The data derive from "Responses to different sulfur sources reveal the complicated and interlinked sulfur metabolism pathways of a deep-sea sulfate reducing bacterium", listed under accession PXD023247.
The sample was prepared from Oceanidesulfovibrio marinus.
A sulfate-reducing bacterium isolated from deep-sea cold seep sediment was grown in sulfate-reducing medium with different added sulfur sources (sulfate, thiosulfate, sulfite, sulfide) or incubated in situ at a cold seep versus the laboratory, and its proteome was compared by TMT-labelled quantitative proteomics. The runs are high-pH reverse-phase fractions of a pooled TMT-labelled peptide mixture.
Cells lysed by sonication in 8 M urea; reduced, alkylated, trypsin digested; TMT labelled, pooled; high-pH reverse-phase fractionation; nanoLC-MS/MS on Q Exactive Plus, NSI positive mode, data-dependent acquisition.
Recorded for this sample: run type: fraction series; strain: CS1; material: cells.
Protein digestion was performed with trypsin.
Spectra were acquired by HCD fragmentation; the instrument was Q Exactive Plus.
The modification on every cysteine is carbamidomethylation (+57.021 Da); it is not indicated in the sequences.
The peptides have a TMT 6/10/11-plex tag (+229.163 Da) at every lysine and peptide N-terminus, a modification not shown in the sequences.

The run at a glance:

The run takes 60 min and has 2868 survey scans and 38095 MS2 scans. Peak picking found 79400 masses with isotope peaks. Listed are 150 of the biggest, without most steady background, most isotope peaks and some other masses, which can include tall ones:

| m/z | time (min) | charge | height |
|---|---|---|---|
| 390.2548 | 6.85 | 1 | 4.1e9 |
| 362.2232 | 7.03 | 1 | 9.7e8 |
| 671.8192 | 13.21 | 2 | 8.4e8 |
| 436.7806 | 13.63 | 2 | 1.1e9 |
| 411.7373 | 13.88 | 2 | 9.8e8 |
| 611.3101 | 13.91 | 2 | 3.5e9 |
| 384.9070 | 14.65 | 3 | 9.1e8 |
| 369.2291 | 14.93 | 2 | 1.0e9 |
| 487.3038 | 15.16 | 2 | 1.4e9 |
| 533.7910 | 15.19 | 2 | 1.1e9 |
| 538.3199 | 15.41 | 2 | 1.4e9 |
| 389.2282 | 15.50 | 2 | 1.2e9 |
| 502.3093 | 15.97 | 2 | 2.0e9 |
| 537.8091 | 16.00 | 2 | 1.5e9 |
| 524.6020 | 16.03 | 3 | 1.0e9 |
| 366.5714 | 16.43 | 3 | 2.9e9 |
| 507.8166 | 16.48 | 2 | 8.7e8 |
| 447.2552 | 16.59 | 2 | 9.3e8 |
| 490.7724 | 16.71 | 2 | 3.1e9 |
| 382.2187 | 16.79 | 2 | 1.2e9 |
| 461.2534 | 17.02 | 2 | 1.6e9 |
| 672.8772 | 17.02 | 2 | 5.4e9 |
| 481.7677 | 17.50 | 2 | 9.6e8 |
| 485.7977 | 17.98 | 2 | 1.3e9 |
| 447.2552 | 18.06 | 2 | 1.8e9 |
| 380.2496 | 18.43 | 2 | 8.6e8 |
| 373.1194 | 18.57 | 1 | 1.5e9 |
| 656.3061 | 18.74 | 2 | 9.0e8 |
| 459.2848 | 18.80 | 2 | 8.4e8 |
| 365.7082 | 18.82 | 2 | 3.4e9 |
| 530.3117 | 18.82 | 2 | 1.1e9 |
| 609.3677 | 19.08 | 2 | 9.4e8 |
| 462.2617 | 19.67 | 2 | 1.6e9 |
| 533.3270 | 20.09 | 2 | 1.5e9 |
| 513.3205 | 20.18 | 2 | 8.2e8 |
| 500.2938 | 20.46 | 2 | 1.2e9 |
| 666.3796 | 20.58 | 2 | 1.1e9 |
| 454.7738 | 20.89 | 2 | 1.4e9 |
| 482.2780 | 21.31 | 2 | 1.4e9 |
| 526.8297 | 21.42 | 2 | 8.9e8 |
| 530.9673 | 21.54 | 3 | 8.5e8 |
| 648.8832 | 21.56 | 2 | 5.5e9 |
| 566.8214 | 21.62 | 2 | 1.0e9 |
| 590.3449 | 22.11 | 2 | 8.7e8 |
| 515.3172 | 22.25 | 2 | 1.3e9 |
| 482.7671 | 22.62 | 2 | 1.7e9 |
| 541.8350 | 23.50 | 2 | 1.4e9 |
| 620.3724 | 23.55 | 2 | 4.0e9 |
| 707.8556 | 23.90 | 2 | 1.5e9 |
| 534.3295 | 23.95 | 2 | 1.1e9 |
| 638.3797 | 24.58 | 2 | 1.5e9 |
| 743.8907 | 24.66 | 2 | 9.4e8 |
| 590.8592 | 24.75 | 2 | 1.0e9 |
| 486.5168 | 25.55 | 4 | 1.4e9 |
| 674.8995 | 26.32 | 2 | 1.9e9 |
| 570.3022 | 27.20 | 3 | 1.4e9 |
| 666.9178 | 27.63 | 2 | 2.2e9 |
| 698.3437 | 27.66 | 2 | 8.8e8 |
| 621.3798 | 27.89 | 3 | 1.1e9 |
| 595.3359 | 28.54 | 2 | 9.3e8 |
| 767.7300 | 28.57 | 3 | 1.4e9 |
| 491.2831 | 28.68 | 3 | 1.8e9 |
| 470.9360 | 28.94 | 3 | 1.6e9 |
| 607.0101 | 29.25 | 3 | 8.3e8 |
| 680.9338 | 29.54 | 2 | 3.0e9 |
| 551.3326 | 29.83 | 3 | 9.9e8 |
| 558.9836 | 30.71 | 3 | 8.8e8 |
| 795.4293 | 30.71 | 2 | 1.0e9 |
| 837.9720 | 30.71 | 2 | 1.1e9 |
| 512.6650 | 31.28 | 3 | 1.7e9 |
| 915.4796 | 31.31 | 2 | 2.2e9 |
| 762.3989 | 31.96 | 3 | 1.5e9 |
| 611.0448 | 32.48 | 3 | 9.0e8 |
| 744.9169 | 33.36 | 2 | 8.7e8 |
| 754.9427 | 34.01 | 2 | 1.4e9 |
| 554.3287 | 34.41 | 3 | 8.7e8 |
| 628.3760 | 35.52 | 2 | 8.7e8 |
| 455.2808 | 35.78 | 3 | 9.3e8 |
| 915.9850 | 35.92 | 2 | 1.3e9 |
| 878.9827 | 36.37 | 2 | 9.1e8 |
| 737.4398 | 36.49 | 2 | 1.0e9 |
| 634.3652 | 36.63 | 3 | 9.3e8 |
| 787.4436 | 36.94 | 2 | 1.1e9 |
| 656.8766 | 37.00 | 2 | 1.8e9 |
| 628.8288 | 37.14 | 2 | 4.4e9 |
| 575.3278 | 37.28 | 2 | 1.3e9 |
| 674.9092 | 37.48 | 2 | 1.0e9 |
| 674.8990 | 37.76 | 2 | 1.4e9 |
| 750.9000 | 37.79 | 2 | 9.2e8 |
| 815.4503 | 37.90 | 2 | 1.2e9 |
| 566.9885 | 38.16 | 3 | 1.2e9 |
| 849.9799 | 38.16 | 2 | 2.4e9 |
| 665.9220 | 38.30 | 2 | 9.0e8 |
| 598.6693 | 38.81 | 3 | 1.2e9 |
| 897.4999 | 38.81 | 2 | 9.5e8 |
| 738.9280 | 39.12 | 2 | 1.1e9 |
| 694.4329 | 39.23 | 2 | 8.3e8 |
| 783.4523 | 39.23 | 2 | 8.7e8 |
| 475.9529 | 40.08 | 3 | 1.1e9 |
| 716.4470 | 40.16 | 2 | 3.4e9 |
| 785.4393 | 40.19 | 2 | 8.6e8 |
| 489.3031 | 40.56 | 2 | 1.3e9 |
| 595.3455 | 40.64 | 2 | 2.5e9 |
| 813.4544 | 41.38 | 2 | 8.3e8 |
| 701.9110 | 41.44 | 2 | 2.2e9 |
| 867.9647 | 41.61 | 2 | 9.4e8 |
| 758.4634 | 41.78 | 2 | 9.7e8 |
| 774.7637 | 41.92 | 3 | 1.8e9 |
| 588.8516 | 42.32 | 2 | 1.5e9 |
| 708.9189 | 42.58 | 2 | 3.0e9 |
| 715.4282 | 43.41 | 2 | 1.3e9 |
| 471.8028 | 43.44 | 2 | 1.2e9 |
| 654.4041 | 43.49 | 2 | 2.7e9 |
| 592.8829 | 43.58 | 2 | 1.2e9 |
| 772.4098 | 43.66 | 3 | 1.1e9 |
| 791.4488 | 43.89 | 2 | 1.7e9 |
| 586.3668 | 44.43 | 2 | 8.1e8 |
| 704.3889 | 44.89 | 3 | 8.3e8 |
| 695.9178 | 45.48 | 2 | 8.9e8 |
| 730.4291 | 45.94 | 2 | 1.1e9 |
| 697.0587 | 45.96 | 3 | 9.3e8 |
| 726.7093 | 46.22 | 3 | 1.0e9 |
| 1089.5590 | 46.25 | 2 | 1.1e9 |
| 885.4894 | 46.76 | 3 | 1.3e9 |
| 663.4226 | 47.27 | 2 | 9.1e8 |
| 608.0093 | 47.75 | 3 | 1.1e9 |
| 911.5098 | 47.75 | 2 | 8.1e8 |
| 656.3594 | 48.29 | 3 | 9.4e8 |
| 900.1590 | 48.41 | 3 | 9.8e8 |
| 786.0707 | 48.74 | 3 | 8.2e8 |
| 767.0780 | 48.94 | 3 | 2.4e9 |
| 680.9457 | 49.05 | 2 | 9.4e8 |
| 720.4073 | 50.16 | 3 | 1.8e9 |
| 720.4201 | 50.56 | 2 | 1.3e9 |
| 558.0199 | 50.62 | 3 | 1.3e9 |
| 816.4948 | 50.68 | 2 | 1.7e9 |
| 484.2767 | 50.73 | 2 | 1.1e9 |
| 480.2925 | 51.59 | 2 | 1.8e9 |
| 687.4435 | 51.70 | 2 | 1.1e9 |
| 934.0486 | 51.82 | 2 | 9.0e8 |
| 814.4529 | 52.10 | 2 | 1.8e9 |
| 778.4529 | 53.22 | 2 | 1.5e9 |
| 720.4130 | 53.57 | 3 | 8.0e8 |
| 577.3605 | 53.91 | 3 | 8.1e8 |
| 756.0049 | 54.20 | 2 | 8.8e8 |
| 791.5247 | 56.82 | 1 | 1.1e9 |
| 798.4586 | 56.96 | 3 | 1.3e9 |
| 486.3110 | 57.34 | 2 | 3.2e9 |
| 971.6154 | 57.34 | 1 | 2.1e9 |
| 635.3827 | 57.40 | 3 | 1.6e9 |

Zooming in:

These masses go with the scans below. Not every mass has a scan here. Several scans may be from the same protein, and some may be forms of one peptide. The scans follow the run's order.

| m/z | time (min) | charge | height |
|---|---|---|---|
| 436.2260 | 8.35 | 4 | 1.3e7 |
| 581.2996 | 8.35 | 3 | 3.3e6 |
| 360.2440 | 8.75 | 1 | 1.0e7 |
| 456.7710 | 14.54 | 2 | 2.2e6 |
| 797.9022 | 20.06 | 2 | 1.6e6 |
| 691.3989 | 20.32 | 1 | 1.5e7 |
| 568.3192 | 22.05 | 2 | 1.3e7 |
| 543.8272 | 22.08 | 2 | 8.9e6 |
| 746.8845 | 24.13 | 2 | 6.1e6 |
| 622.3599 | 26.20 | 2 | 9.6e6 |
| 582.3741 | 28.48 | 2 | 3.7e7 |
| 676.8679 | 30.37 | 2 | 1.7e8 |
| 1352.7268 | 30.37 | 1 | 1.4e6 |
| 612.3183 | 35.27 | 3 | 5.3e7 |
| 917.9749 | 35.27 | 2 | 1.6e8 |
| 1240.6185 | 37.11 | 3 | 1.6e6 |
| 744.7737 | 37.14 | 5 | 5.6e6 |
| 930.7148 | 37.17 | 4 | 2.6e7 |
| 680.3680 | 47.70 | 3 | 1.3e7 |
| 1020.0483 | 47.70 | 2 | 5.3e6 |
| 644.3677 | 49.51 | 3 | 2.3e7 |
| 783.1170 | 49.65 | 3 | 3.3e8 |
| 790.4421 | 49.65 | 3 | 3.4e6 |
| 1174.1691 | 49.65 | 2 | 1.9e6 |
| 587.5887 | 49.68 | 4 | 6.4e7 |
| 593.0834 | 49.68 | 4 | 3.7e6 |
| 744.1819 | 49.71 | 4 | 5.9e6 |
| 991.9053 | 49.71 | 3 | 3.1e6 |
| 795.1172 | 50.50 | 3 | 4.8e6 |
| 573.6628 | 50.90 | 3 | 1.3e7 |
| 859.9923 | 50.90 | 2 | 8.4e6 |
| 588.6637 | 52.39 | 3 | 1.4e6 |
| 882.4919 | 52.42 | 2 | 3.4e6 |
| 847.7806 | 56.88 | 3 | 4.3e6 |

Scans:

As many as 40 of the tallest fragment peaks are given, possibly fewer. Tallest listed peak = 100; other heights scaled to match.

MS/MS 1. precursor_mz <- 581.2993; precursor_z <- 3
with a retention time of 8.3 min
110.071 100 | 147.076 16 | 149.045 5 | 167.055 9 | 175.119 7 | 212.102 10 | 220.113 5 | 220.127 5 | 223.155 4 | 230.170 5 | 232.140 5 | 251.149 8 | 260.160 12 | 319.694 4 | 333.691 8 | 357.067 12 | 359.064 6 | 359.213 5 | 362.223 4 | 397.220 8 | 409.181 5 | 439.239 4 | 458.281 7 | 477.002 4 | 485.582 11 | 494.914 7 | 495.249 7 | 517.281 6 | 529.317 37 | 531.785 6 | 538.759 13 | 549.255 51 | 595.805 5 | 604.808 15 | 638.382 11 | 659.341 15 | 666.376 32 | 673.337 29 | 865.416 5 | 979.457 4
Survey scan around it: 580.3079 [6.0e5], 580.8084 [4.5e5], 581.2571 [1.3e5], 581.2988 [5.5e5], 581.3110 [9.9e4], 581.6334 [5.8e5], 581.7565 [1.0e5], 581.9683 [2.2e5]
ID: EVAHPNTTEHHIQ
Probability correct: 99%
Annotated peaks: 147.076 [y1], 260.160 [y2], 397.220 [y3], 865.416 [y7], 979.457 [y8], 538.759 [y9++], 359.213 [b1], 458.281 [b2], 529.317 [b3], 666.376 [b4], 333.691 [b4++], 439.239 [b6++], 604.808 [b9++], 673.337 [b10++], 595.805 [b9-H2O++], 638.382 [a4], 212.102 [int. PN], 223.155 [int. HI-CO], 251.149 [int. HI], 110.071 [immonium H], 230.170 [cleaved tag]

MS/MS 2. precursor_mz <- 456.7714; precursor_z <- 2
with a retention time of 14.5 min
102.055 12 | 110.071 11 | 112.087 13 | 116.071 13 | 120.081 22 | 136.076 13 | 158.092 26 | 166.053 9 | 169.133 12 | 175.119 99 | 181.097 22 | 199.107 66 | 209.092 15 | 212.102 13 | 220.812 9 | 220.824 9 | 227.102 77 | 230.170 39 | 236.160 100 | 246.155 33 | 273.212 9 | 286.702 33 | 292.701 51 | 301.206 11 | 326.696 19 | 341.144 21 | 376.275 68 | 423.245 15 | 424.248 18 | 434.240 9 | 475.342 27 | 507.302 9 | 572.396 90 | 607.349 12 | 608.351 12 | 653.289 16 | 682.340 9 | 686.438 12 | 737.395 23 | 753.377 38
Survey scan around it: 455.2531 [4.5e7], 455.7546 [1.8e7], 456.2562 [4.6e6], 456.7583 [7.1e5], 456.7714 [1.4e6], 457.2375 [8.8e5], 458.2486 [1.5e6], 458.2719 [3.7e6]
ID: no confident match

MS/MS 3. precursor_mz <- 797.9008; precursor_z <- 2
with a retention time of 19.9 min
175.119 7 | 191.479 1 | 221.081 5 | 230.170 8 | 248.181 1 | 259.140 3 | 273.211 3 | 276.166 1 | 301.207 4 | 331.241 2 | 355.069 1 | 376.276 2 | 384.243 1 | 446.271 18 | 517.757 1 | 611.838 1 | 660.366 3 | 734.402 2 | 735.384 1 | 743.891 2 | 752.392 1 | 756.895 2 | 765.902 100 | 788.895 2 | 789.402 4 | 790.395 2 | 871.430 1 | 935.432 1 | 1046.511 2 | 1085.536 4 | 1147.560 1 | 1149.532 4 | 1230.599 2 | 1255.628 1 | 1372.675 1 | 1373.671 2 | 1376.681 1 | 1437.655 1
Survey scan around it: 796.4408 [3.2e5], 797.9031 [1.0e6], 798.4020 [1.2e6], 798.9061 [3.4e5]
ID: AM[Oxidation]TQEEVDAVTR
Probability correct: 99%
Annotated peaks: 175.119 [y1], 276.166 [y2], 446.271 [y4], 660.366 [y6], 789.402 [y7], 1046.511 [y9], 1147.560 [y10], 301.207 [b1], 935.432 [b6], 1149.532 [b8], 259.140 [y2-NH3], 1230.599 [y11-CH4SO], 384.243 [b2-CH4SO], 871.430 [b6-CH4SO], 1085.536 [b8-CH4SO], 1255.628 [b10-CH4SO], 273.211 [a1], 765.902 [precursor-CH4SO++], 788.895 [precursor-H2O++], 230.170 [cleaved tag]

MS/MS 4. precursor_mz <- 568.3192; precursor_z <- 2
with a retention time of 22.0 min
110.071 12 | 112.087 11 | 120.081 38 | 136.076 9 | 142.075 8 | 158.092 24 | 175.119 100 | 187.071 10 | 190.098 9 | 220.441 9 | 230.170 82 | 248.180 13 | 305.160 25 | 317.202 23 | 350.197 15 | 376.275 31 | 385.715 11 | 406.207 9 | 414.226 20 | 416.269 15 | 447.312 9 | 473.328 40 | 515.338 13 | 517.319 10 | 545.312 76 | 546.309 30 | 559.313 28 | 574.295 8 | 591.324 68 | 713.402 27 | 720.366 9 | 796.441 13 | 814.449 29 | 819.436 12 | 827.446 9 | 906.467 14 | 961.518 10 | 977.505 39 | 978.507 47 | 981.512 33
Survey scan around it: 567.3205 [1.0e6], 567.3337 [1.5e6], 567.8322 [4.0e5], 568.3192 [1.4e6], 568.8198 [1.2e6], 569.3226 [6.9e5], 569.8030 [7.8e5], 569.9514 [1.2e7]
ID: SVEPATFR
Probability correct: 99%
Annotated peaks: 175.119 [y1], 591.324 [y5], 720.366 [y6], 819.436 [y7], 317.202 [b1], 416.269 [b2], 545.312 [b3], 713.402 [b5], 814.449 [b6], 961.518 [b7], 158.092 [y1-NH3], 305.160 [y2-NH3], 406.207 [y3-NH3], 574.295 [y5-NH3], 796.441 [b6-H2O], 517.319 [a3], 559.313 [precursor-H2O++], 112.087 [immonium R-NH3], 120.081 [immonium F], 230.170 [cleaved tag]

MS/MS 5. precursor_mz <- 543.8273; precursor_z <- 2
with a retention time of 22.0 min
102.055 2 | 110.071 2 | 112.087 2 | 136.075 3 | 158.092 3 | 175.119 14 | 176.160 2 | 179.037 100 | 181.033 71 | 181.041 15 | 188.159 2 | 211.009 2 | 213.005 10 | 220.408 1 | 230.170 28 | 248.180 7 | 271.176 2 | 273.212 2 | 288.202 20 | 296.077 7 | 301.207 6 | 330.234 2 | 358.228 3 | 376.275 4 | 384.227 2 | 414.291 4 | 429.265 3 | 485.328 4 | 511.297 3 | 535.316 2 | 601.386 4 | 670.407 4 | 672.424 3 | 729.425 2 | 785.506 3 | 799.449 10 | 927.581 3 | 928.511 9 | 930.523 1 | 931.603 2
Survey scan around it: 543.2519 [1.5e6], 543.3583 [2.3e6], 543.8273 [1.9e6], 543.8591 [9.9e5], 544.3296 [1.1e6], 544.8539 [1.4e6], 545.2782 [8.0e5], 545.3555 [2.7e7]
ID: QALQELR
Probability correct: 99%
Annotated peaks: 175.119 [y1], 288.202 [y2], 729.425 [y6], 358.228 [b1], 429.265 [b2], 670.407 [b4], 799.449 [b5], 158.092 [y1-NH3], 271.176 [y2-NH3], 330.234 [a1], 535.316 [precursor-NH3++], 102.055 [immonium E], 112.087 [immonium R-NH3], 230.170 [cleaved tag]
Probable second peptide in the scan: ALAGPAK, charge 2, m/z 543.36; its peaks: 376.275 [y1], 414.291 [b2], 485.328 [b3], 601.386 [y4], 672.424 [y5], 785.506 [y6]

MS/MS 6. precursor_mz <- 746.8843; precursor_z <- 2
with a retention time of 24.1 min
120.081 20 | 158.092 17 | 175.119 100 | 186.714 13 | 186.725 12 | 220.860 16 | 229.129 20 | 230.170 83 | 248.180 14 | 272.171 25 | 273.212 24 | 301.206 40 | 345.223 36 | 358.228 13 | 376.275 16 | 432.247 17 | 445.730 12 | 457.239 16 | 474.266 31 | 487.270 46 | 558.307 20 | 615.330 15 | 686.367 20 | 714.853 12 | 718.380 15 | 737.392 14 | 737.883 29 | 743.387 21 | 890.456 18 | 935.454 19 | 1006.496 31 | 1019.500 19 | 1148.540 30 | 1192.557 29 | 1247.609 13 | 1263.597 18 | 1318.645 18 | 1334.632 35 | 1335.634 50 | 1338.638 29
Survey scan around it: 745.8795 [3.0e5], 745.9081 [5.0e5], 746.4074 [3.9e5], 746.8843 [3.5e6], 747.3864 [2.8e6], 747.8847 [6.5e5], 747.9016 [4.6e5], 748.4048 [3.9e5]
ID: AGEAGAGFEEVAR
Probability correct: 99%
Annotated peaks: 175.119 [y1], 345.223 [y3], 474.266 [y4], 935.454 [y9], 1006.496 [y10], 1192.557 [y12], 301.206 [b1], 358.228 [b2], 487.270 [b3], 558.307 [b4], 615.330 [b5], 686.367 [b6], 743.387 [b7], 890.456 [b8], 1019.500 [b9], 1148.540 [b10], 1247.609 [b11], 1318.645 [b12], 158.092 [y1-NH3], 229.129 [y2-NH3], 457.239 [y4-NH3], 273.212 [a1], 737.883 [precursor-H2O++], 120.081 [immonium F], 230.170 [cleaved tag]

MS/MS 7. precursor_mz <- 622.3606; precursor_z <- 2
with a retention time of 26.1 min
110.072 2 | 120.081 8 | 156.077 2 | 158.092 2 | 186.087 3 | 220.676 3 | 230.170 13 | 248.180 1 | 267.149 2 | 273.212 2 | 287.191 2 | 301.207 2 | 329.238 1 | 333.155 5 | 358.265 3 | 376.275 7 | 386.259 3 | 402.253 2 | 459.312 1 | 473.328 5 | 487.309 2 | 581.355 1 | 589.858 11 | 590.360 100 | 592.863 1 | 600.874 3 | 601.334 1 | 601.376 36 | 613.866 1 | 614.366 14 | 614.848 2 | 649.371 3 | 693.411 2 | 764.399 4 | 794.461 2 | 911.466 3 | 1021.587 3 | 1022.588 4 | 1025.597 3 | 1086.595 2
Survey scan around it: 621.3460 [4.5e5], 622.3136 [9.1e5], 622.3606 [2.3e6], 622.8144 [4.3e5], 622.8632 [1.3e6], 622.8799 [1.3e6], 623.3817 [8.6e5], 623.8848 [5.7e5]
ID: GVTFSM[Oxidation]K
Probability correct: 25%
Annotated peaks: 376.275 [y1], 287.191 [b1], 386.259 [b2], 487.309 [b3], 693.411 [y4-CH4SO], 794.461 [y5-CH4SO], 358.265 [a2], 459.312 [a3], 590.360 [precursor-CH4SO++], 120.081 [immonium F], 230.170 [cleaved tag]

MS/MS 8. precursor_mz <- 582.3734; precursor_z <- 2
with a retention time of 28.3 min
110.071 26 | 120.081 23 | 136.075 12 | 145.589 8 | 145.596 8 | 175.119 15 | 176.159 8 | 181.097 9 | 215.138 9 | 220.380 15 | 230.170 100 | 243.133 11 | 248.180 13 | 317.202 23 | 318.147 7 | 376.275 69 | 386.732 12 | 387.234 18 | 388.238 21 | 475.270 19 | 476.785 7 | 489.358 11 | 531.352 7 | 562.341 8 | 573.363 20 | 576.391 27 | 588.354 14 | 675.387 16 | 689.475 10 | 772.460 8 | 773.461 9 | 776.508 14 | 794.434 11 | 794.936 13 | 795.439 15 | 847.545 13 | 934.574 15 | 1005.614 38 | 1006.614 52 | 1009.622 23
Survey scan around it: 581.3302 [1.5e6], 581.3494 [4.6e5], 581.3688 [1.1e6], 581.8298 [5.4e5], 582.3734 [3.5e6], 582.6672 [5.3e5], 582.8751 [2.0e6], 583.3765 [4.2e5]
ID: SASISLK
Probability correct: 99%
Annotated peaks: 376.275 [y1], 489.358 [y2], 576.391 [y3], 689.475 [y4], 776.508 [y5], 847.545 [y6], 317.202 [b1], 388.238 [b2], 475.270 [b3], 588.354 [b4], 675.387 [b5], 573.363 [precursor-H2O++], 230.170 [cleaved tag]

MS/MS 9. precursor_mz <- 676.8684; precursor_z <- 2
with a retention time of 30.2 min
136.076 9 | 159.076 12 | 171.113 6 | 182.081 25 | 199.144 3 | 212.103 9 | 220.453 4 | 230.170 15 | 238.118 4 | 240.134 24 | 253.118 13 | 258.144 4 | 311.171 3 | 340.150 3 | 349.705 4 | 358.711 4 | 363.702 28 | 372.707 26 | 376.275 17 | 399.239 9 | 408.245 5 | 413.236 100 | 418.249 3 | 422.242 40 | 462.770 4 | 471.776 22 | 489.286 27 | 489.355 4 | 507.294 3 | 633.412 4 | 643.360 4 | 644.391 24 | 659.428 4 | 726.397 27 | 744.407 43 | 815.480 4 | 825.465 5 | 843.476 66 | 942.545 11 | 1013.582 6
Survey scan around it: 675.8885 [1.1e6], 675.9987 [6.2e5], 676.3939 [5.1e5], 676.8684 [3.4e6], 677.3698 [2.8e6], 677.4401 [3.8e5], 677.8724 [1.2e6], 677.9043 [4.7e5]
ID: TSAPGTVVASAY
Probability correct: 99%
Annotated peaks: 182.081 [y1], 253.118 [y2], 340.150 [y3], 418.249 [b2], 489.286 [b3], 643.360 [b5], 744.407 [b6], 843.476 [b7], 942.545 [b8], 1013.582 [b9], 726.397 [b6-H2O], 825.465 [b7-H2O], 815.480 [a7], 240.134 [int. GTV-H2O], 258.144 [int. GTV], 136.076 [immonium Y], 230.170 [cleaved tag]

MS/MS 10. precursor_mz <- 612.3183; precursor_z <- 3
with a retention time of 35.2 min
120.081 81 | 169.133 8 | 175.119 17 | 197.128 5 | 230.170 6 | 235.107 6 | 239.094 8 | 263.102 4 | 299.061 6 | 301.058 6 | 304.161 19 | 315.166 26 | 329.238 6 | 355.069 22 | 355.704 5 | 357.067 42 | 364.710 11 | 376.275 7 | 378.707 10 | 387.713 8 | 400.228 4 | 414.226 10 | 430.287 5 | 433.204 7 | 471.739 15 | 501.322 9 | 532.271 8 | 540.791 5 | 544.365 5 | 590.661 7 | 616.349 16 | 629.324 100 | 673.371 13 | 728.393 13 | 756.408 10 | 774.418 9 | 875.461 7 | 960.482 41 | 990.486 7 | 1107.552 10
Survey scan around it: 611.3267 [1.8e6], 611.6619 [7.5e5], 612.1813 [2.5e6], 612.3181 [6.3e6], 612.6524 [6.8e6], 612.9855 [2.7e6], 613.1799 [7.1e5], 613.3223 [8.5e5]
ID: VTADGTADFVPVEER
Probability correct: 99%
Annotated peaks: 175.119 [y1], 304.161 [y2], 433.204 [y3], 532.271 [y4], 629.324 [y5], 315.166 [y5++], 728.393 [y6], 875.461 [y7], 990.486 [y8], 329.238 [b1], 430.287 [b2], 501.322 [b3], 616.349 [b4], 673.371 [b5], 774.418 [b6], 960.482 [b8], 1107.552 [b9], 756.408 [b6-H2O], 169.133 [int. VP-CO], 197.128 [int. VP], 235.107 [int. DF-CO], 263.102 [int. DF], 120.081 [immonium F], 230.170 [cleaved tag]

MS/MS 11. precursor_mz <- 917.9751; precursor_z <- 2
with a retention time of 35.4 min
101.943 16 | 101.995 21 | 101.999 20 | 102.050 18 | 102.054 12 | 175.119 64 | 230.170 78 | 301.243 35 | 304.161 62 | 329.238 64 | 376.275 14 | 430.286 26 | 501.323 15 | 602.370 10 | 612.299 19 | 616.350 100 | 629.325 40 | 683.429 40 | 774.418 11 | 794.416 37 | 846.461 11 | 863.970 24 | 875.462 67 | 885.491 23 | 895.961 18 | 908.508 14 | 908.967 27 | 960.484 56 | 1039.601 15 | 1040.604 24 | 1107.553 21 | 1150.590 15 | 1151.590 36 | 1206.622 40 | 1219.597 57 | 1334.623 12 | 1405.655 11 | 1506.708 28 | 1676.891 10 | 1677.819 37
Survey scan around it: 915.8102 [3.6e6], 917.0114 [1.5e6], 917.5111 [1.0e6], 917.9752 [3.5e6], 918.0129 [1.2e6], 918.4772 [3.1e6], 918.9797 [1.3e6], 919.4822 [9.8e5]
The same neutral mass as scan 10, in a different charge state and at about the same time. Shared peaks include scan 10's b4, b6, b8, b9, y1, y2, y5 and y7.
ID: VTADGTADFVPVEER
Probability correct: 99%
Annotated peaks: 175.119 [y1], 304.161 [y2], 629.325 [y5], 875.462 [y7], 1219.597 [y11], 1334.623 [y12], 1405.655 [y13], 1506.708 [y14], 329.238 [b1], 430.286 [b2], 501.323 [b3], 616.350 [b4], 774.418 [b6], 960.484 [b8], 1107.553 [b9], 1206.622 [b10], 612.299 [y5-NH3], 301.243 [a1], 908.967 [precursor-H2O++], 102.054 [immonium E], 230.170 [cleaved tag]

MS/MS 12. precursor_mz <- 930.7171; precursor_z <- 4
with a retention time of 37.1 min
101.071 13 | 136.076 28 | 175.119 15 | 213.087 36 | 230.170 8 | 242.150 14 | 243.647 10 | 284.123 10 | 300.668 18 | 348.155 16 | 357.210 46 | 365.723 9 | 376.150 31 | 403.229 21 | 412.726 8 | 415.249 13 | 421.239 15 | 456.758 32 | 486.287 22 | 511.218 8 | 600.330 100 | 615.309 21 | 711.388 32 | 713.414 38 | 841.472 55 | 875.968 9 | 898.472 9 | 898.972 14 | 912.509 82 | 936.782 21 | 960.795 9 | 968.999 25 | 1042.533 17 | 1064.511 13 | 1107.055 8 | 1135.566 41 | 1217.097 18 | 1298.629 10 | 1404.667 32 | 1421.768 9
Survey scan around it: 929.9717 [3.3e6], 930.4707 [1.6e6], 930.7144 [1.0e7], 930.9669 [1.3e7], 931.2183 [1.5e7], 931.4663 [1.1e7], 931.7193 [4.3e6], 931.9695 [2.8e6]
ID: NAANLQAPDYYGEFGETLDKPSHQPDVER
Probability correct: 99%
Annotated peaks: 175.119 [y1], 403.229 [y3], 615.309 [y5], 1064.511 [y9], 1421.768 [y10], 711.388 [y10++], 875.968 [y13++], 968.999 [y15++], 1042.533 [y16++], 1107.055 [y17++], 1135.566 [y18++], 1217.097 [y19++], 1298.629 [y20++], 1404.667 [y22++], 936.782 [y22+++], 415.249 [b2], 486.287 [b3], 600.330 [b4], 713.414 [b5], 841.472 [b6], 912.509 [b7], 213.087 [int. PD], 242.150 [int. LQ], 284.123 [int. APD], 376.150 [int. PDY], 101.071 [immonium Q], 136.076 [immonium Y], 230.170 [cleaved tag]

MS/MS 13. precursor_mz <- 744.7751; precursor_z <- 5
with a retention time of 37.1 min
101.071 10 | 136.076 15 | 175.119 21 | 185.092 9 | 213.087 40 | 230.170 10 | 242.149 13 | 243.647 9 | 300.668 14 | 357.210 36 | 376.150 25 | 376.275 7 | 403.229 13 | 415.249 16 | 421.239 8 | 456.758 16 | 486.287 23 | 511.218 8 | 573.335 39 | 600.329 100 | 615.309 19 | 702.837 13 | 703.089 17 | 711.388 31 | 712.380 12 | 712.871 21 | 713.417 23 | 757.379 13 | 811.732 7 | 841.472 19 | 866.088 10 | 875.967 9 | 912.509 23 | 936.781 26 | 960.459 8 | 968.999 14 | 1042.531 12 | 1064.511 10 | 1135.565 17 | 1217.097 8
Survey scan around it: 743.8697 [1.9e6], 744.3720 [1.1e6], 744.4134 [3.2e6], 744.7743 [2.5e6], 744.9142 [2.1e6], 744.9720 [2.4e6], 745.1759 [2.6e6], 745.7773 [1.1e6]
Same neutral mass as scan 12, at another charge and at about the same time. Shared peaks include scan 12's y9, y10++, y13++, y15++, y16++, y18++, y19++ and y22+++.
ID: NAANLQAPDYYGEFGETLDKPSHQPDVER
Probability correct: 99%
Annotated peaks: 175.119 [y1], 403.229 [y3], 615.309 [y5], 1064.511 [y9], 711.388 [y10++], 875.967 [y13++], 968.999 [y15++], 1042.531 [y16++], 1135.565 [y18++], 757.379 [y18+++], 1217.097 [y19++], 811.732 [y19+++], 866.088 [y20+++], 936.781 [y22+++], 960.459 [y23+++], 415.249 [b2], 486.287 [b3], 600.329 [b4], 713.417 [b5], 841.472 [b6], 912.509 [b7], 185.092 [int. PS], 213.087 [int. PD], 242.149 [int. LQ], 376.150 [int. PDY], 101.071 [immonium Q], 136.076 [immonium Y], 230.170 [cleaved tag]

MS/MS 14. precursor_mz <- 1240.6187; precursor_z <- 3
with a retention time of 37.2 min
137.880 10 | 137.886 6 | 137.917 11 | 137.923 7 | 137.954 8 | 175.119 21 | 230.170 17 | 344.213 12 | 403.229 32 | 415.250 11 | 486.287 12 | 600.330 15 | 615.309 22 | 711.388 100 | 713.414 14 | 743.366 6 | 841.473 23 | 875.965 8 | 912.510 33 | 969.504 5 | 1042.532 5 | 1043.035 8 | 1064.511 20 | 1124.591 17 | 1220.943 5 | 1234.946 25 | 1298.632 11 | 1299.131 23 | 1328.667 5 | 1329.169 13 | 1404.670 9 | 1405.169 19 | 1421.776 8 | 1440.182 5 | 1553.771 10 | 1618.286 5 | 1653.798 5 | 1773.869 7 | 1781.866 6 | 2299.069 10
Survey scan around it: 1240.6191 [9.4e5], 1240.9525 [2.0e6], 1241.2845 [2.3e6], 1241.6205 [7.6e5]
Same neutral mass as scan 13, at another charge and at about the same time. Shared peaks include scan 13's b7, y1, y3, y5, y9, y10++, y13++ and y16++.
ID: NAANLQAPDYYGEFGETLDKPSHQPDVER
Probability correct: 99%
Annotated peaks: 175.119 [y1], 403.229 [y3], 615.309 [y5], 743.366 [y6], 1064.511 [y9], 1421.776 [y10], 711.388 [y10++], 875.965 [y13++], 1042.532 [y16++], 1298.632 [y20++], 1404.670 [y22++], 1440.182 [y23++], 344.213 [b1], 415.250 [b2], 486.287 [b3], 600.330 [b4], 713.414 [b5], 841.473 [b6], 912.510 [b7], 1124.591 [b9], 2299.069 [b19], 1328.667 [b20++], 1234.946 [precursor-NH3+++], 230.170 [cleaved tag], 1043.035 [y16++ isotope], 1299.131 [y20++ isotope], 1329.169 [b20++ isotope], 1405.169 [y22++ isotope]

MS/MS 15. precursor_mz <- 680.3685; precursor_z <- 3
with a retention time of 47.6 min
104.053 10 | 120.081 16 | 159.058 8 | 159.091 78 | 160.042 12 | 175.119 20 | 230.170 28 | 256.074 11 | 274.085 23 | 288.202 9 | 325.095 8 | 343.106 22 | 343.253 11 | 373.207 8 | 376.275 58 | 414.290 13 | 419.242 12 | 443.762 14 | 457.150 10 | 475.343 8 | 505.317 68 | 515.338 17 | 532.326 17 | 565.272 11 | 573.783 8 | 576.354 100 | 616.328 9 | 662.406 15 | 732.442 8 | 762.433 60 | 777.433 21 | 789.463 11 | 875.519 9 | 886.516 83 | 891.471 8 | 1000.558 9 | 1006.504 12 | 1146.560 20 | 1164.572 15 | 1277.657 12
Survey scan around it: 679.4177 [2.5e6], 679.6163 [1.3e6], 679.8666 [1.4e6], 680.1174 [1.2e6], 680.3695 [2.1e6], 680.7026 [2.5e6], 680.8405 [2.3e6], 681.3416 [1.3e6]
ID: IATFDNDGTLWAEK
Probability correct: 99%
Annotated peaks: 376.275 [y1], 505.317 [y2], 576.354 [y3], 762.433 [y4], 875.519 [y5], 343.253 [b1], 414.290 [b2], 515.338 [b3], 662.406 [b4], 777.433 [b5], 891.471 [b6], 1006.504 [b7], 1164.572 [b9], 1277.657 [b10], 373.207 [y4-NH3++], 1146.560 [b9-H2O], 120.081 [immonium F], 159.091 [immonium W], 230.170 [cleaved tag]

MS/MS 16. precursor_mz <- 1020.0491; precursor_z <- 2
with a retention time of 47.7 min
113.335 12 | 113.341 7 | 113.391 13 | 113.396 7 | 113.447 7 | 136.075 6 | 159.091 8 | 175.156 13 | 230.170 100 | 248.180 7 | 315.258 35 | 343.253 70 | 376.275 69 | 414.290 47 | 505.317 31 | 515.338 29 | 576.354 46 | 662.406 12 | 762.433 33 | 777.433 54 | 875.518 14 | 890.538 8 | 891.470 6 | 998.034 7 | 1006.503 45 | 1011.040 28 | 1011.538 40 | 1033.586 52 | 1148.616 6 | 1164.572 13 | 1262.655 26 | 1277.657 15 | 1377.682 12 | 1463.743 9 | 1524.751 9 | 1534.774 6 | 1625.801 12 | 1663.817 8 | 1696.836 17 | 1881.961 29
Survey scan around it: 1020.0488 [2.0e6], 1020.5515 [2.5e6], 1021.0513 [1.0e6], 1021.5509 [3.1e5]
The same neutral mass as scan 15, in a different charge state and at about the same time. Shared peaks include scan 15's b7, b9, b10, y1, y2, y3, y4 and y5.
ID: IATFDNDGTLWAEK
Probability correct: 99%
Annotated peaks: 376.275 [y1], 505.317 [y2], 576.354 [y3], 762.433 [y4], 875.518 [y5], 1033.586 [y7], 1148.616 [y8], 1262.655 [y9], 1377.682 [y10], 1524.751 [y11], 1625.801 [y12], 1696.836 [y13], 343.253 [b1], 414.290 [b2], 515.338 [b3], 662.406 [b4], 777.433 [b5], 891.470 [b6], 1006.503 [b7], 1164.572 [b9], 1277.657 [b10], 1463.743 [b11], 1534.774 [b12], 1663.817 [b13], 315.258 [a1], 1011.040 [precursor-H2O++], 1011.538 [precursor-NH3++], 159.091 [immonium W], 230.170 [cleaved tag]

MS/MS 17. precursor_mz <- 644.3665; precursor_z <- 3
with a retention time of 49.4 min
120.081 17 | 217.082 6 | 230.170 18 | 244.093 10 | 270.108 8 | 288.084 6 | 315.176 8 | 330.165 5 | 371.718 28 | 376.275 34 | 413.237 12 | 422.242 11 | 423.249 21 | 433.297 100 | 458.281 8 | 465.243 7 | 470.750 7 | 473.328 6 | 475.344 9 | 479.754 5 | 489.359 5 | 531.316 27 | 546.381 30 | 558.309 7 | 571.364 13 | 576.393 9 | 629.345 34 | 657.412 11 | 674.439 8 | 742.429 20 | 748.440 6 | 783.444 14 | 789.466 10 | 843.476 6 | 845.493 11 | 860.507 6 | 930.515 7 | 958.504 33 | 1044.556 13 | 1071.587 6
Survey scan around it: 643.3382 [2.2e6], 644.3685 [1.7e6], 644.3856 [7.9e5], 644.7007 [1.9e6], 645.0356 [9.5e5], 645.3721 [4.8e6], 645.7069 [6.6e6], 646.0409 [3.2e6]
ID: AEQAITDLADQLGK
Probability correct: 99%
Annotated peaks: 376.275 [y1], 433.297 [y2], 546.381 [y3], 674.439 [y4], 789.466 [y5], 860.507 [y6], 558.309 [b3], 629.345 [b4], 742.429 [b5], 843.476 [b6], 958.504 [b7], 1071.587 [b8], 657.412 [y4-NH3], 422.242 [y6-NH3++], 930.515 [a7], 217.082 [int. TD], 244.093 [int. DQ], 330.165 [int. ITD], 230.170 [cleaved tag]

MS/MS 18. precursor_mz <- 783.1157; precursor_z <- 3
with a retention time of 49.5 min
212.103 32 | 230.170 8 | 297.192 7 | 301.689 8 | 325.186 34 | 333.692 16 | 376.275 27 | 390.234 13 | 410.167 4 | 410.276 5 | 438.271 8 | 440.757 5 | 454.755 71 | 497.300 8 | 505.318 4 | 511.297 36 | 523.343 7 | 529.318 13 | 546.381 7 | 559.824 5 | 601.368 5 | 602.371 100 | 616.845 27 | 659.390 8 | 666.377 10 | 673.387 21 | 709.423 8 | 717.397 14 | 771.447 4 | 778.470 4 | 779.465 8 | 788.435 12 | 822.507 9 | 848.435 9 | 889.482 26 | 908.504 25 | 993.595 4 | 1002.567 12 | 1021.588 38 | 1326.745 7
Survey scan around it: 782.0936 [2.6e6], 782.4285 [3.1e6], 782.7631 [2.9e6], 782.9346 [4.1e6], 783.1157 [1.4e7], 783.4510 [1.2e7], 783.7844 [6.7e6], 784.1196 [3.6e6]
ID: ALDHLEIPNIITADPEK
Probability correct: 99%
Annotated peaks: 376.275 [y1], 505.318 [y2], 602.371 [y3], 301.689 [y3++], 717.397 [y4], 788.435 [y5], 889.482 [y6], 1002.567 [y7], 1326.745 [y10], 529.318 [b3], 666.377 [b4], 333.692 [b4++], 779.465 [b5], 390.234 [b5++], 908.504 [b6], 454.755 [b6++], 1021.588 [b7], 511.297 [b7++], 559.824 [b8++], 616.845 [b9++], 673.387 [b10++], 771.447 [b12-H2O++], 993.595 [a7], 212.103 [int. PN], 325.186 [int. IPN], 438.271 [int. IPNI], 230.170 [cleaved tag]

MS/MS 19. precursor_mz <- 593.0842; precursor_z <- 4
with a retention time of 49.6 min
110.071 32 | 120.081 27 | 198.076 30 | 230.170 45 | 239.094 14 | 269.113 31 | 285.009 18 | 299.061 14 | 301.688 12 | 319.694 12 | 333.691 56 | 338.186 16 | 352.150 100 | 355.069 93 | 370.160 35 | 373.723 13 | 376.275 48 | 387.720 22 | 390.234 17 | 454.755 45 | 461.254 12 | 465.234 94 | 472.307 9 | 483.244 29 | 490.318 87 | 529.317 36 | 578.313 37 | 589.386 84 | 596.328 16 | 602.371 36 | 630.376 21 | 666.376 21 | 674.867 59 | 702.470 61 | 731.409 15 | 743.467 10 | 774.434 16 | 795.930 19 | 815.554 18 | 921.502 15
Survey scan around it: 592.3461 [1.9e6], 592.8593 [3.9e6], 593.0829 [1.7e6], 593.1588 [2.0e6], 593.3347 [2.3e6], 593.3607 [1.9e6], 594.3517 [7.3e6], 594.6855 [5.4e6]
ID: ALDHLEIPNIITADPEK with a sodium ion in place of a proton (+21.982 Da); the site is not settled
Probability correct: 40%
Annotated peaks: 376.275 [y1], 602.371 [y3], 301.688 [y3++], 674.867 [y10++], 731.409 [y11++], 795.930 [y12++], 529.317 [b3], 666.376 [b4], 333.691 [b4++], 390.234 [b5++], 454.755 [b6++], 110.071 [immonium H], 230.170 [cleaved tag]

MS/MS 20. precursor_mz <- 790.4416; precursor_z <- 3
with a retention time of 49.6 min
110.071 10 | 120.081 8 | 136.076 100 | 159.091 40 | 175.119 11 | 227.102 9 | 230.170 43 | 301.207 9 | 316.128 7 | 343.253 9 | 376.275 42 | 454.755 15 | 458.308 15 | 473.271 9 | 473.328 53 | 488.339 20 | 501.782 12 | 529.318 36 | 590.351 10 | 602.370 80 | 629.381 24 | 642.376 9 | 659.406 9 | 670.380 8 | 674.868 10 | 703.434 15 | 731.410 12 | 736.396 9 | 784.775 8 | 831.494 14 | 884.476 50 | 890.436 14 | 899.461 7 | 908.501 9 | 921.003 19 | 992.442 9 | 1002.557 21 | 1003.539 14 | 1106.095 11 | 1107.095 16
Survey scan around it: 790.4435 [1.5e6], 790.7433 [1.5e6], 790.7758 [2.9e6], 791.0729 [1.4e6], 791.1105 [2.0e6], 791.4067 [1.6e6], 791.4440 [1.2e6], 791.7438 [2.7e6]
ID: none found

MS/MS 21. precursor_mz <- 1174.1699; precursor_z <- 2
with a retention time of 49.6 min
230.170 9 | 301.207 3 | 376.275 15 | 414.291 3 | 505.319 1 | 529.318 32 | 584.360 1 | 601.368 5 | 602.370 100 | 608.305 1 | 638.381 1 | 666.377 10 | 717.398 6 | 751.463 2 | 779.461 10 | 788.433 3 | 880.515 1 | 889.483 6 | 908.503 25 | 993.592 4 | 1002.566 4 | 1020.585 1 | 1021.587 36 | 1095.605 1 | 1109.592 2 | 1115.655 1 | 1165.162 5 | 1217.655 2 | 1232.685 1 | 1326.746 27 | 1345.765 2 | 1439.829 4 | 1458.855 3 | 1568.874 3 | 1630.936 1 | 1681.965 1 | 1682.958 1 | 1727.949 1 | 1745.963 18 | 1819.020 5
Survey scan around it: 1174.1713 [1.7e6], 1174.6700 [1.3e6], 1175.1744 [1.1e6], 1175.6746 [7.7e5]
Same neutral mass as scan 18, at another charge and at about the same time. The peaks in common include scan 18's y1, y2, y3, y4, y5, y6, y7 and y10.
ID: ALDHLEIPNIITADPEK
Probability correct: 99%
Annotated peaks: 376.275 [y1], 505.319 [y2], 602.370 [y3], 717.398 [y4], 788.433 [y5], 889.483 [y6], 1002.566 [y7], 1115.655 [y8], 1326.746 [y10], 1439.829 [y11], 1568.874 [y12], 1681.965 [y13], 1819.020 [y14], 301.207 [b1], 414.291 [b2], 529.318 [b3], 666.377 [b4], 779.461 [b5], 908.503 [b6], 1021.587 [b7], 1232.685 [b9], 1345.765 [b10], 1458.855 [b11], 1630.936 [b13], 1745.963 [b14], 584.360 [y3-H2O], 1727.949 [b14-H2O], 638.381 [a4], 751.463 [a5], 880.515 [a6], 993.592 [a7], 1165.162 [precursor-H2O++], 230.170 [cleaved tag], 1682.958 [y13 isotope]

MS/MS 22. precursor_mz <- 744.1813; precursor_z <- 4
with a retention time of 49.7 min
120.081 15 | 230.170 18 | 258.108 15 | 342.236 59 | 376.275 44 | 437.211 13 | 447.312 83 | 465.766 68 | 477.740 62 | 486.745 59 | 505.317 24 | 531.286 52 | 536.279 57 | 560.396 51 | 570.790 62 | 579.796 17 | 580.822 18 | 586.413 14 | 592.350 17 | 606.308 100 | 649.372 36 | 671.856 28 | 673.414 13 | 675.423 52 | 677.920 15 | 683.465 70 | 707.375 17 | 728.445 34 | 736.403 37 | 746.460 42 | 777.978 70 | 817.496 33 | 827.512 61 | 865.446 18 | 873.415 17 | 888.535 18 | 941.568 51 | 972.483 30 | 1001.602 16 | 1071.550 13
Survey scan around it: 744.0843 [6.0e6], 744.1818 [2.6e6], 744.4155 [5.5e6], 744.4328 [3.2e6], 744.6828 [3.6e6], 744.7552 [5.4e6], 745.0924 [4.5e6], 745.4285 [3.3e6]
ID: TLKPLLDDTVVIDVQESGSEK
Probability correct: 99%
Annotated peaks: 376.275 [y1], 505.317 [y2], 592.350 [y3], 649.372 [y4], 736.403 [y5], 865.446 [y6], 677.920 [b8++], 728.445 [b9++], 777.978 [b10++], 827.512 [b11++], 941.568 [b13++], 230.170 [cleaved tag]

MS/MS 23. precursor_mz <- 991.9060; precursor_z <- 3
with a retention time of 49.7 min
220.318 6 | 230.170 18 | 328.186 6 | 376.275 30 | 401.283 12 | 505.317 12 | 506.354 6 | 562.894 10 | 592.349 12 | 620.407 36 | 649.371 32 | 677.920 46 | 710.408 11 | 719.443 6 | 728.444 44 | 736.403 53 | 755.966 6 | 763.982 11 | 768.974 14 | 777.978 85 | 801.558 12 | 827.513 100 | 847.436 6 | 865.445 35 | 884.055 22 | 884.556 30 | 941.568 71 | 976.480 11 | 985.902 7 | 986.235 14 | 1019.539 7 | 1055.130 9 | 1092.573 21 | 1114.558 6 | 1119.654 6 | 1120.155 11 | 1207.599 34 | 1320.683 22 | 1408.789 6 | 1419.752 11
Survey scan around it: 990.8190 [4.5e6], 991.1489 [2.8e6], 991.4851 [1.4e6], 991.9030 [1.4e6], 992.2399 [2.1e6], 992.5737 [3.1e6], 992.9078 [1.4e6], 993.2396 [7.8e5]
Same neutral mass as scan 22, in a different charge state and at about the same time. The peaks in common include scan 22's b11++, b13++, y1, y2, y3, y4, y5 and y6.
ID: TLKPLLDDTVVIDVQESGSEK
Probability correct: 99%
Annotated peaks: 376.275 [y1], 505.317 [y2], 592.349 [y3], 649.371 [y4], 736.403 [y5], 865.445 [y6], 1092.573 [y8], 1207.599 [y9], 1320.683 [y10], 1419.752 [y11], 801.558 [b3], 401.283 [b3++], 506.354 [b5++], 562.894 [b6++], 620.407 [b7++], 677.920 [b8++], 728.444 [b9++], 777.978 [b10++], 827.513 [b11++], 884.055 [b12++], 941.568 [b13++], 1055.130 [b15++], 1119.654 [b16++], 847.436 [y6-H2O], 976.480 [y7-NH3], 719.443 [b9-H2O++], 768.974 [b10-H2O++], 985.902 [precursor-H2O+++], 986.235 [precursor-NH3+++], 328.186 [int. VID], 230.170 [cleaved tag], 884.556 [b12++ isotope], 1120.155 [b16++ isotope]

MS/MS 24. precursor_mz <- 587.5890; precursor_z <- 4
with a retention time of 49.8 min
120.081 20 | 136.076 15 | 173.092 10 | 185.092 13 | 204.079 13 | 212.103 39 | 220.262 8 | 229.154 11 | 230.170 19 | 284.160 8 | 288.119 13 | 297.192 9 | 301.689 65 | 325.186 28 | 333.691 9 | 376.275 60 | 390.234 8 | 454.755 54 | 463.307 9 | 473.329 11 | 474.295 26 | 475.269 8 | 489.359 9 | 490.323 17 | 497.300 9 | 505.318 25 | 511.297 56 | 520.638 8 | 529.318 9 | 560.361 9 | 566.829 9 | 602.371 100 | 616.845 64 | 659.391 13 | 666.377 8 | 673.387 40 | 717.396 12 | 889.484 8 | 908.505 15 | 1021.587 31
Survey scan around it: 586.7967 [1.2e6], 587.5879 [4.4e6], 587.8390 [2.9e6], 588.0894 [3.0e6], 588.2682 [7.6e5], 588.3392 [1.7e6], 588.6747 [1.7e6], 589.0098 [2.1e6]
Same neutral mass as scan 18, in a different charge state and at about the same time. Recurring here: that scan's b9++, b10++, y1, y2, y3, y3++, y4 and y6.
ID: ALDHLEIPNIITADPEK
Probability correct: 99%
Annotated peaks: 376.275 [y1], 505.318 [y2], 602.371 [y3], 301.689 [y3++], 717.396 [y4], 889.484 [y6], 529.318 [b3], 666.377 [b4], 333.691 [b4++], 390.234 [b5++], 908.505 [b6], 454.755 [b6++], 1021.587 [b7], 511.297 [b7++], 616.845 [b9++], 673.387 [b10++], 173.092 [int. TA], 212.103 [int. PN], 288.119 [int. TAD], 325.186 [int. IPN], 230.170 [cleaved tag]

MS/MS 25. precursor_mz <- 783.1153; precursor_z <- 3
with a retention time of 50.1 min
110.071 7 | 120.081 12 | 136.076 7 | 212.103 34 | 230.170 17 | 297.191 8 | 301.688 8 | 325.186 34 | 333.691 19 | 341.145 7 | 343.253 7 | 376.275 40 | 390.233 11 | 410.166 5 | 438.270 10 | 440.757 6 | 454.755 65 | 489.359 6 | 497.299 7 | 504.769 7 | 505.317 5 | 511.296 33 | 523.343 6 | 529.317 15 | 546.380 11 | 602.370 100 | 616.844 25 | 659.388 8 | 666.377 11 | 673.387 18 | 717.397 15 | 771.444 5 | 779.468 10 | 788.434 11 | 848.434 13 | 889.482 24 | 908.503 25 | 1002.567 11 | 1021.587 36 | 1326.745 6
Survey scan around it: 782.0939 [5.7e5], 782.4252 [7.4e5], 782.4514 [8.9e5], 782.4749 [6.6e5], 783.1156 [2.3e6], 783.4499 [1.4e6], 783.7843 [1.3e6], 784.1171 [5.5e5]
The same neutral mass as scan 21, in a different charge state and at about the same time. The peaks in common include that scan's y1, y2, y3, y4, y5, y6, y7 and y10.
ID: ALDHLEIPNIITADPEK
Probability correct: 99%
Annotated peaks: 376.275 [y1], 505.317 [y2], 602.370 [y3], 301.688 [y3++], 717.397 [y4], 788.434 [y5], 889.482 [y6], 1002.567 [y7], 1326.745 [y10], 529.317 [b3], 666.377 [b4], 333.691 [b4++], 390.233 [b5++], 908.503 [b6], 454.755 [b6++], 1021.587 [b7], 511.296 [b7++], 616.844 [b9++], 673.387 [b10++], 771.444 [b12-H2O++], 212.103 [int. PN], 325.186 [int. IPN], 438.270 [int. IPNI], 110.071 [immonium H], 230.170 [cleaved tag]

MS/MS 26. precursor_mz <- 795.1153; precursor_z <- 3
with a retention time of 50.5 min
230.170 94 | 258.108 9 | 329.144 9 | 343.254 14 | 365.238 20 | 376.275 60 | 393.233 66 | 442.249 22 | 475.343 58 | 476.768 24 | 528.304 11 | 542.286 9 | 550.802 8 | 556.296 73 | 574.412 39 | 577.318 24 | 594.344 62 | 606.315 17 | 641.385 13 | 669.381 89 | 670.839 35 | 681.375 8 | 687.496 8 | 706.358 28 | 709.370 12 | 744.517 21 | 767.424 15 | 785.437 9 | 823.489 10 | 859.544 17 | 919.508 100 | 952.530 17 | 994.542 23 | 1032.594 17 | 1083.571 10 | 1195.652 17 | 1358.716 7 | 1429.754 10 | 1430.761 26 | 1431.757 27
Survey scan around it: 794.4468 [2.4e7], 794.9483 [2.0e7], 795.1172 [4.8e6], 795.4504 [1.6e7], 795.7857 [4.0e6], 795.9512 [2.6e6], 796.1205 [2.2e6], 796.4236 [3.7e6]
ID: HIETLEMQEALN[Deamidated]GLVVK
Probability correct: 98%
Annotated peaks: 376.275 [y1], 475.343 [y2], 574.412 [y3], 687.496 [y4], 744.517 [y5], 859.544 [y6], 823.489 [b5], 952.530 [b6], 476.768 [b6++], 1083.571 [b7], 542.286 [b7++], 606.315 [b8++], 670.839 [b9++], 706.358 [b10++], 329.144 [int. QEA], 230.170 [cleaved tag]

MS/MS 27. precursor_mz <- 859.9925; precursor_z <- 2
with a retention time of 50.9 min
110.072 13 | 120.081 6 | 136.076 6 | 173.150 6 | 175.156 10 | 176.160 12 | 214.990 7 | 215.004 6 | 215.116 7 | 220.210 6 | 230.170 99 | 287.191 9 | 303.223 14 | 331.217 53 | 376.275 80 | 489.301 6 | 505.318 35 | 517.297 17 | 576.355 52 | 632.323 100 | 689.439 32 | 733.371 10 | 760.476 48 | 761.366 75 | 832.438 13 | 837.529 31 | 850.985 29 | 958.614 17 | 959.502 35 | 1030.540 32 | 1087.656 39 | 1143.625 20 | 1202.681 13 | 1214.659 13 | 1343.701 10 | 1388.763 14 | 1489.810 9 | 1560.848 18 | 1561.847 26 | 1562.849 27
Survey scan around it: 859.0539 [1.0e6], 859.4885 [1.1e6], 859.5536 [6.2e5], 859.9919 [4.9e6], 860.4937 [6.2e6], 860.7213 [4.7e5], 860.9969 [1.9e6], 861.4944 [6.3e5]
ID: TWDEVVALAEK
Probability correct: 99%
Annotated peaks: 376.275 [y1], 505.318 [y2], 576.355 [y3], 689.439 [y4], 760.476 [y5], 958.614 [y7], 1087.656 [y8], 1202.681 [y9], 1388.763 [y10], 331.217 [b1], 517.297 [b2], 632.323 [b3], 761.366 [b4], 959.502 [b6], 1030.540 [b7], 1143.625 [b8], 1214.659 [b9], 1343.701 [b10], 303.223 [a1], 489.301 [a2], 733.371 [a4], 850.985 [precursor-H2O++], 230.170 [cleaved tag]

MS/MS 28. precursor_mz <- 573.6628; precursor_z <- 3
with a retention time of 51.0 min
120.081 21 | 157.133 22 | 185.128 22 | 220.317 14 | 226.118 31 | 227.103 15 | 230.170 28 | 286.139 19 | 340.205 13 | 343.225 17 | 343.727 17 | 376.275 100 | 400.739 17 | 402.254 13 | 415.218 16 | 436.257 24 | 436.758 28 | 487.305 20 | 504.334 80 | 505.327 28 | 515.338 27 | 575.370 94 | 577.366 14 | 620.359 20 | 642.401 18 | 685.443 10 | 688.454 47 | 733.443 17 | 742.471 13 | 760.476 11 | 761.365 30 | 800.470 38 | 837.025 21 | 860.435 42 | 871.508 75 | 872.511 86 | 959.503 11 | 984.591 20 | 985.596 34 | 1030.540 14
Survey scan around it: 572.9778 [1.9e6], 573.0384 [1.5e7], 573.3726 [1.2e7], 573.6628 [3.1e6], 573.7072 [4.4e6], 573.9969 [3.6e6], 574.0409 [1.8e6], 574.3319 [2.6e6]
Same neutral mass as scan 27, in a different charge state and at about the same time. The peaks in common include that scan's b4, b6, b7, y1 and y5.
ID: TWDEVVALAEK
Probability correct: 99%
Annotated peaks: 376.275 [y1], 760.476 [y5], 761.365 [b4], 860.435 [b5], 959.503 [b6], 1030.540 [b7], 487.305 [y2-H2O], 742.471 [y5-H2O], 230.170 [cleaved tag]

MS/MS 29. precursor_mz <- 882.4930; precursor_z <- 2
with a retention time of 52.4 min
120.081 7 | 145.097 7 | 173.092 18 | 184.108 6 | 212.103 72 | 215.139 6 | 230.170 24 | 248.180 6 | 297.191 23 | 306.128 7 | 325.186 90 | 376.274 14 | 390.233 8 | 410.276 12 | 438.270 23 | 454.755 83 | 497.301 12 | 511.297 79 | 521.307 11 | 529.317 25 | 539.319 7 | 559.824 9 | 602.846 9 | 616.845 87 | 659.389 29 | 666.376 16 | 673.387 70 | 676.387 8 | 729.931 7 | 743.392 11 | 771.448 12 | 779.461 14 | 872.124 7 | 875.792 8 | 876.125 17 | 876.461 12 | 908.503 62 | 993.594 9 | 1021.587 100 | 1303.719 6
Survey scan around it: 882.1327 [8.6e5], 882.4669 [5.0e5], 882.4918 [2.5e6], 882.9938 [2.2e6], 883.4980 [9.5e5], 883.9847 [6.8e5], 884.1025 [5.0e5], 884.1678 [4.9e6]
Relative to scan 25, this peptide measures about 583.35 Da lighter. The peaks in common include scan 25's b3, b4, b6, b7, b7++, b9++ and b10++. Moved by the same mass: that scan's y6 to 306.128 (y3 here), y10 to 743.392 (y7 here).
ID: ALDHLEIPNIITAD
Probability correct: 99%
Annotated peaks: 306.128 [y3], 743.392 [y7], 529.317 [b3], 666.376 [b4], 779.461 [b5], 908.503 [b6], 1021.587 [b7], 511.297 [b7++], 559.824 [b8++], 616.845 [b9++], 673.387 [b10++], 729.931 [b11++], 771.448 [b12-H2O++], 993.594 [a7], 145.097 [int. TA-CO], 173.092 [int. TA], 184.108 [int. PN-CO], 212.103 [int. PN], 215.139 [int. IT], 325.186 [int. IPN], 438.270 [int. IPNI], 539.319 [int. PNIIT], 230.170 [cleaved tag]

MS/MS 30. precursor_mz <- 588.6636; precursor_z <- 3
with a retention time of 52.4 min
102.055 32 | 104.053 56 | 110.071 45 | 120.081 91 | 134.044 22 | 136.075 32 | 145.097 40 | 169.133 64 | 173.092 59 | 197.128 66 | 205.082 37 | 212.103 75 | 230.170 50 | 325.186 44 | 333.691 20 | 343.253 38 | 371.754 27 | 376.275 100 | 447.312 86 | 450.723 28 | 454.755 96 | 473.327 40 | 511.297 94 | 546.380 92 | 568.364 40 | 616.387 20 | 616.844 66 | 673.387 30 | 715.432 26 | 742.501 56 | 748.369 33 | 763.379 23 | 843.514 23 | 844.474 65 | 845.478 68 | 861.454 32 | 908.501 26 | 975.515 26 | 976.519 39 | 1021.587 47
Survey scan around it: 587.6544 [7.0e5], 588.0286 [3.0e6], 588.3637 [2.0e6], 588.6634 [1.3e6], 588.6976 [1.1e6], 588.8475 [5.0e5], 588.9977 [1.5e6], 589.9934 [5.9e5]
Same neutral mass as scan 29, at another charge and at about the same time. Shared peaks include that scan's b6, b7, b7++, b9++ and b10++.
ID: ALDHLEIPNIITAD
Probability correct: 98%
Annotated peaks: 134.044 [y1], 205.082 [y2], 333.691 [b4++], 908.501 [b6], 454.755 [b6++], 1021.587 [b7], 511.297 [b7++], 616.844 [b9++], 673.387 [b10++], 325.186 [int. IPN], 102.055 [immonium E], 110.071 [immonium H], 230.170 [cleaved tag]

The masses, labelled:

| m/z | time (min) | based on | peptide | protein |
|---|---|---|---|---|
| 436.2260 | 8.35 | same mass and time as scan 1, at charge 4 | EVAHPNTTEHHIQ | Neelaredoxin (A0A6P1ZET7) |
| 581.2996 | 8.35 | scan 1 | EVAHPNTTEHHIQ | Neelaredoxin (A0A6P1ZET7) |
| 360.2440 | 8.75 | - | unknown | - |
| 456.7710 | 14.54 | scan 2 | unknown | - |
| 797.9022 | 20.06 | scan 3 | AM[Oxidation]TQEEVDAVTR | Type IV pilus assembly protein PilO (A0ABX6NF19) |
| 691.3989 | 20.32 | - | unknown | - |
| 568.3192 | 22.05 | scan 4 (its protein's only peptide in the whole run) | SVEPATFR | Glycosyltransferase (A0ABX6NGR1) (rests on one peptide) |
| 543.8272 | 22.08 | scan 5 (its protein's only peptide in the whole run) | QALQELR | (Fe-S)-binding protein (A0ABX6NBX8) (rests on one peptide) |
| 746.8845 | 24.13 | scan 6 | AGEAGAGFEEVAR | HAMP domain-containing protein (A0ABX6NED7) |
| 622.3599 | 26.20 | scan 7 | GVTFSM[Oxidation]K (only a guess) | Neelaredoxin (A0A6P1ZET7), if the peptide is right |
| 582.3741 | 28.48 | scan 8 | SASISLK | Neelaredoxin (A0A6P1ZET7) |
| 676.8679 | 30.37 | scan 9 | TSAPGTVVASAY | Neelaredoxin (A0A6P1ZET7) |
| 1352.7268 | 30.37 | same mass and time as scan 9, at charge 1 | TSAPGTVVASAY | Neelaredoxin (A0A6P1ZET7) |
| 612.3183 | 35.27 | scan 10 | VTADGTADFVPVEER | Haloacid dehalogenase-like hydrolase (A0A6P1ZM81) |
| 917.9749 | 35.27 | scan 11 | VTADGTADFVPVEER | Haloacid dehalogenase-like hydrolase (A0A6P1ZM81) |
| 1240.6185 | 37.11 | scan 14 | NAANLQAPDYYGEFGETLDKPSHQPDVER | Rhodanese-like domain-containing protein (A0A6P1ZFZ2) |
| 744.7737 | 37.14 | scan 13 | NAANLQAPDYYGEFGETLDKPSHQPDVER | Rhodanese-like domain-containing protein (A0A6P1ZFZ2) |
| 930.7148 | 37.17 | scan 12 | NAANLQAPDYYGEFGETLDKPSHQPDVER | Rhodanese-like domain-containing protein (A0A6P1ZFZ2) |
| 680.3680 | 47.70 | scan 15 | IATFDNDGTLWAEK | Haloacid dehalogenase-like hydrolase (A0A6P1ZM81) |
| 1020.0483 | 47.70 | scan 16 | IATFDNDGTLWAEK | Haloacid dehalogenase-like hydrolase (A0A6P1ZM81) |
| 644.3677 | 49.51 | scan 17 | AEQAITDLADQLGK | HAMP domain-containing protein (A0ABX6NED7) |
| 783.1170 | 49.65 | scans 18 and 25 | ALDHLEIPNIITADPEK | hisH |
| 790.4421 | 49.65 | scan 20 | unknown | - |
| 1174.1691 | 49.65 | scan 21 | ALDHLEIPNIITADPEK | hisH |
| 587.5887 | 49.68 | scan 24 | ALDHLEIPNIITADPEK | hisH |
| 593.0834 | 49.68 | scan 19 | ALDHLEIPNIITADPEK, carrying a sodium ion in place of a proton (+21.982 Da) at an undetermined site (only a guess) | hisH, if the peptide is right |
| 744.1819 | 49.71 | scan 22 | TLKPLLDDTVVIDVQESGSEK | Rhodanese-like domain-containing protein (A0A6P1ZFZ2) |
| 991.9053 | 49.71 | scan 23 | TLKPLLDDTVVIDVQESGSEK | Rhodanese-like domain-containing protein (A0A6P1ZFZ2) |
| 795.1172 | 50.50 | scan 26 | HIETLEMQEALN[Deamidated]GLVVK | Type IV pilus assembly protein PilO (A0ABX6NF19) |
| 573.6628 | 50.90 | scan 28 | TWDEVVALAEK | Extracellular solute-binding protein (A0A6P1ZH74) |
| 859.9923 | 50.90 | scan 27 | TWDEVVALAEK | Extracellular solute-binding protein (A0A6P1ZH74) |
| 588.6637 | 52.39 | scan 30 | ALDHLEIPNIITAD | hisH |
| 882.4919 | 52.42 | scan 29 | ALDHLEIPNIITAD | hisH |
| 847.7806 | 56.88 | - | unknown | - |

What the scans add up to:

- Scans 1, 8 and 9: 3 peptides of Neelaredoxin (DQK91_14115, A0A6P1ZET7). These scans cover residues 42-54, 103-114 and 124-130 of its 130 residues. Scan 7 may belong here too.
- Scans 3 and 26: 2 peptides of Type IV pilus assembly protein PilO (E8L03_05340, A0ABX6NF19). These scans cover residues 83-94 and 152-168 of its 180 residues.
- Scans 6 and 17: 2 peptides of HAMP domain-containing protein (E8L03_08445, A0ABX6NED7). These scans cover residues 438-450 and 501-514 of its 580 residues.
- Scans 10, 11, 15 and 16: 2 peptides of Haloacid dehalogenase-like hydrolase (DQK91_02705, A0A6P1ZM81). These scans cover residues 46-74 of its 325 residues.
- Scans 12, 13, 14, 22 and 23: 2 peptides of Rhodanese-like domain-containing protein (DQK91_14105, A0A6P1ZFZ2). These scans cover residues 15-43 and 48-68 of its 139 residues.
- Scans 18, 21, 24, 25, 29 and 30: 2 peptides of Imidazole glycerol phosphate synthase subunit HisH (hisH, A0A6P1ZDC4). These scans cover residues 18-34 of its 213 residues. Scan 19 may belong here too.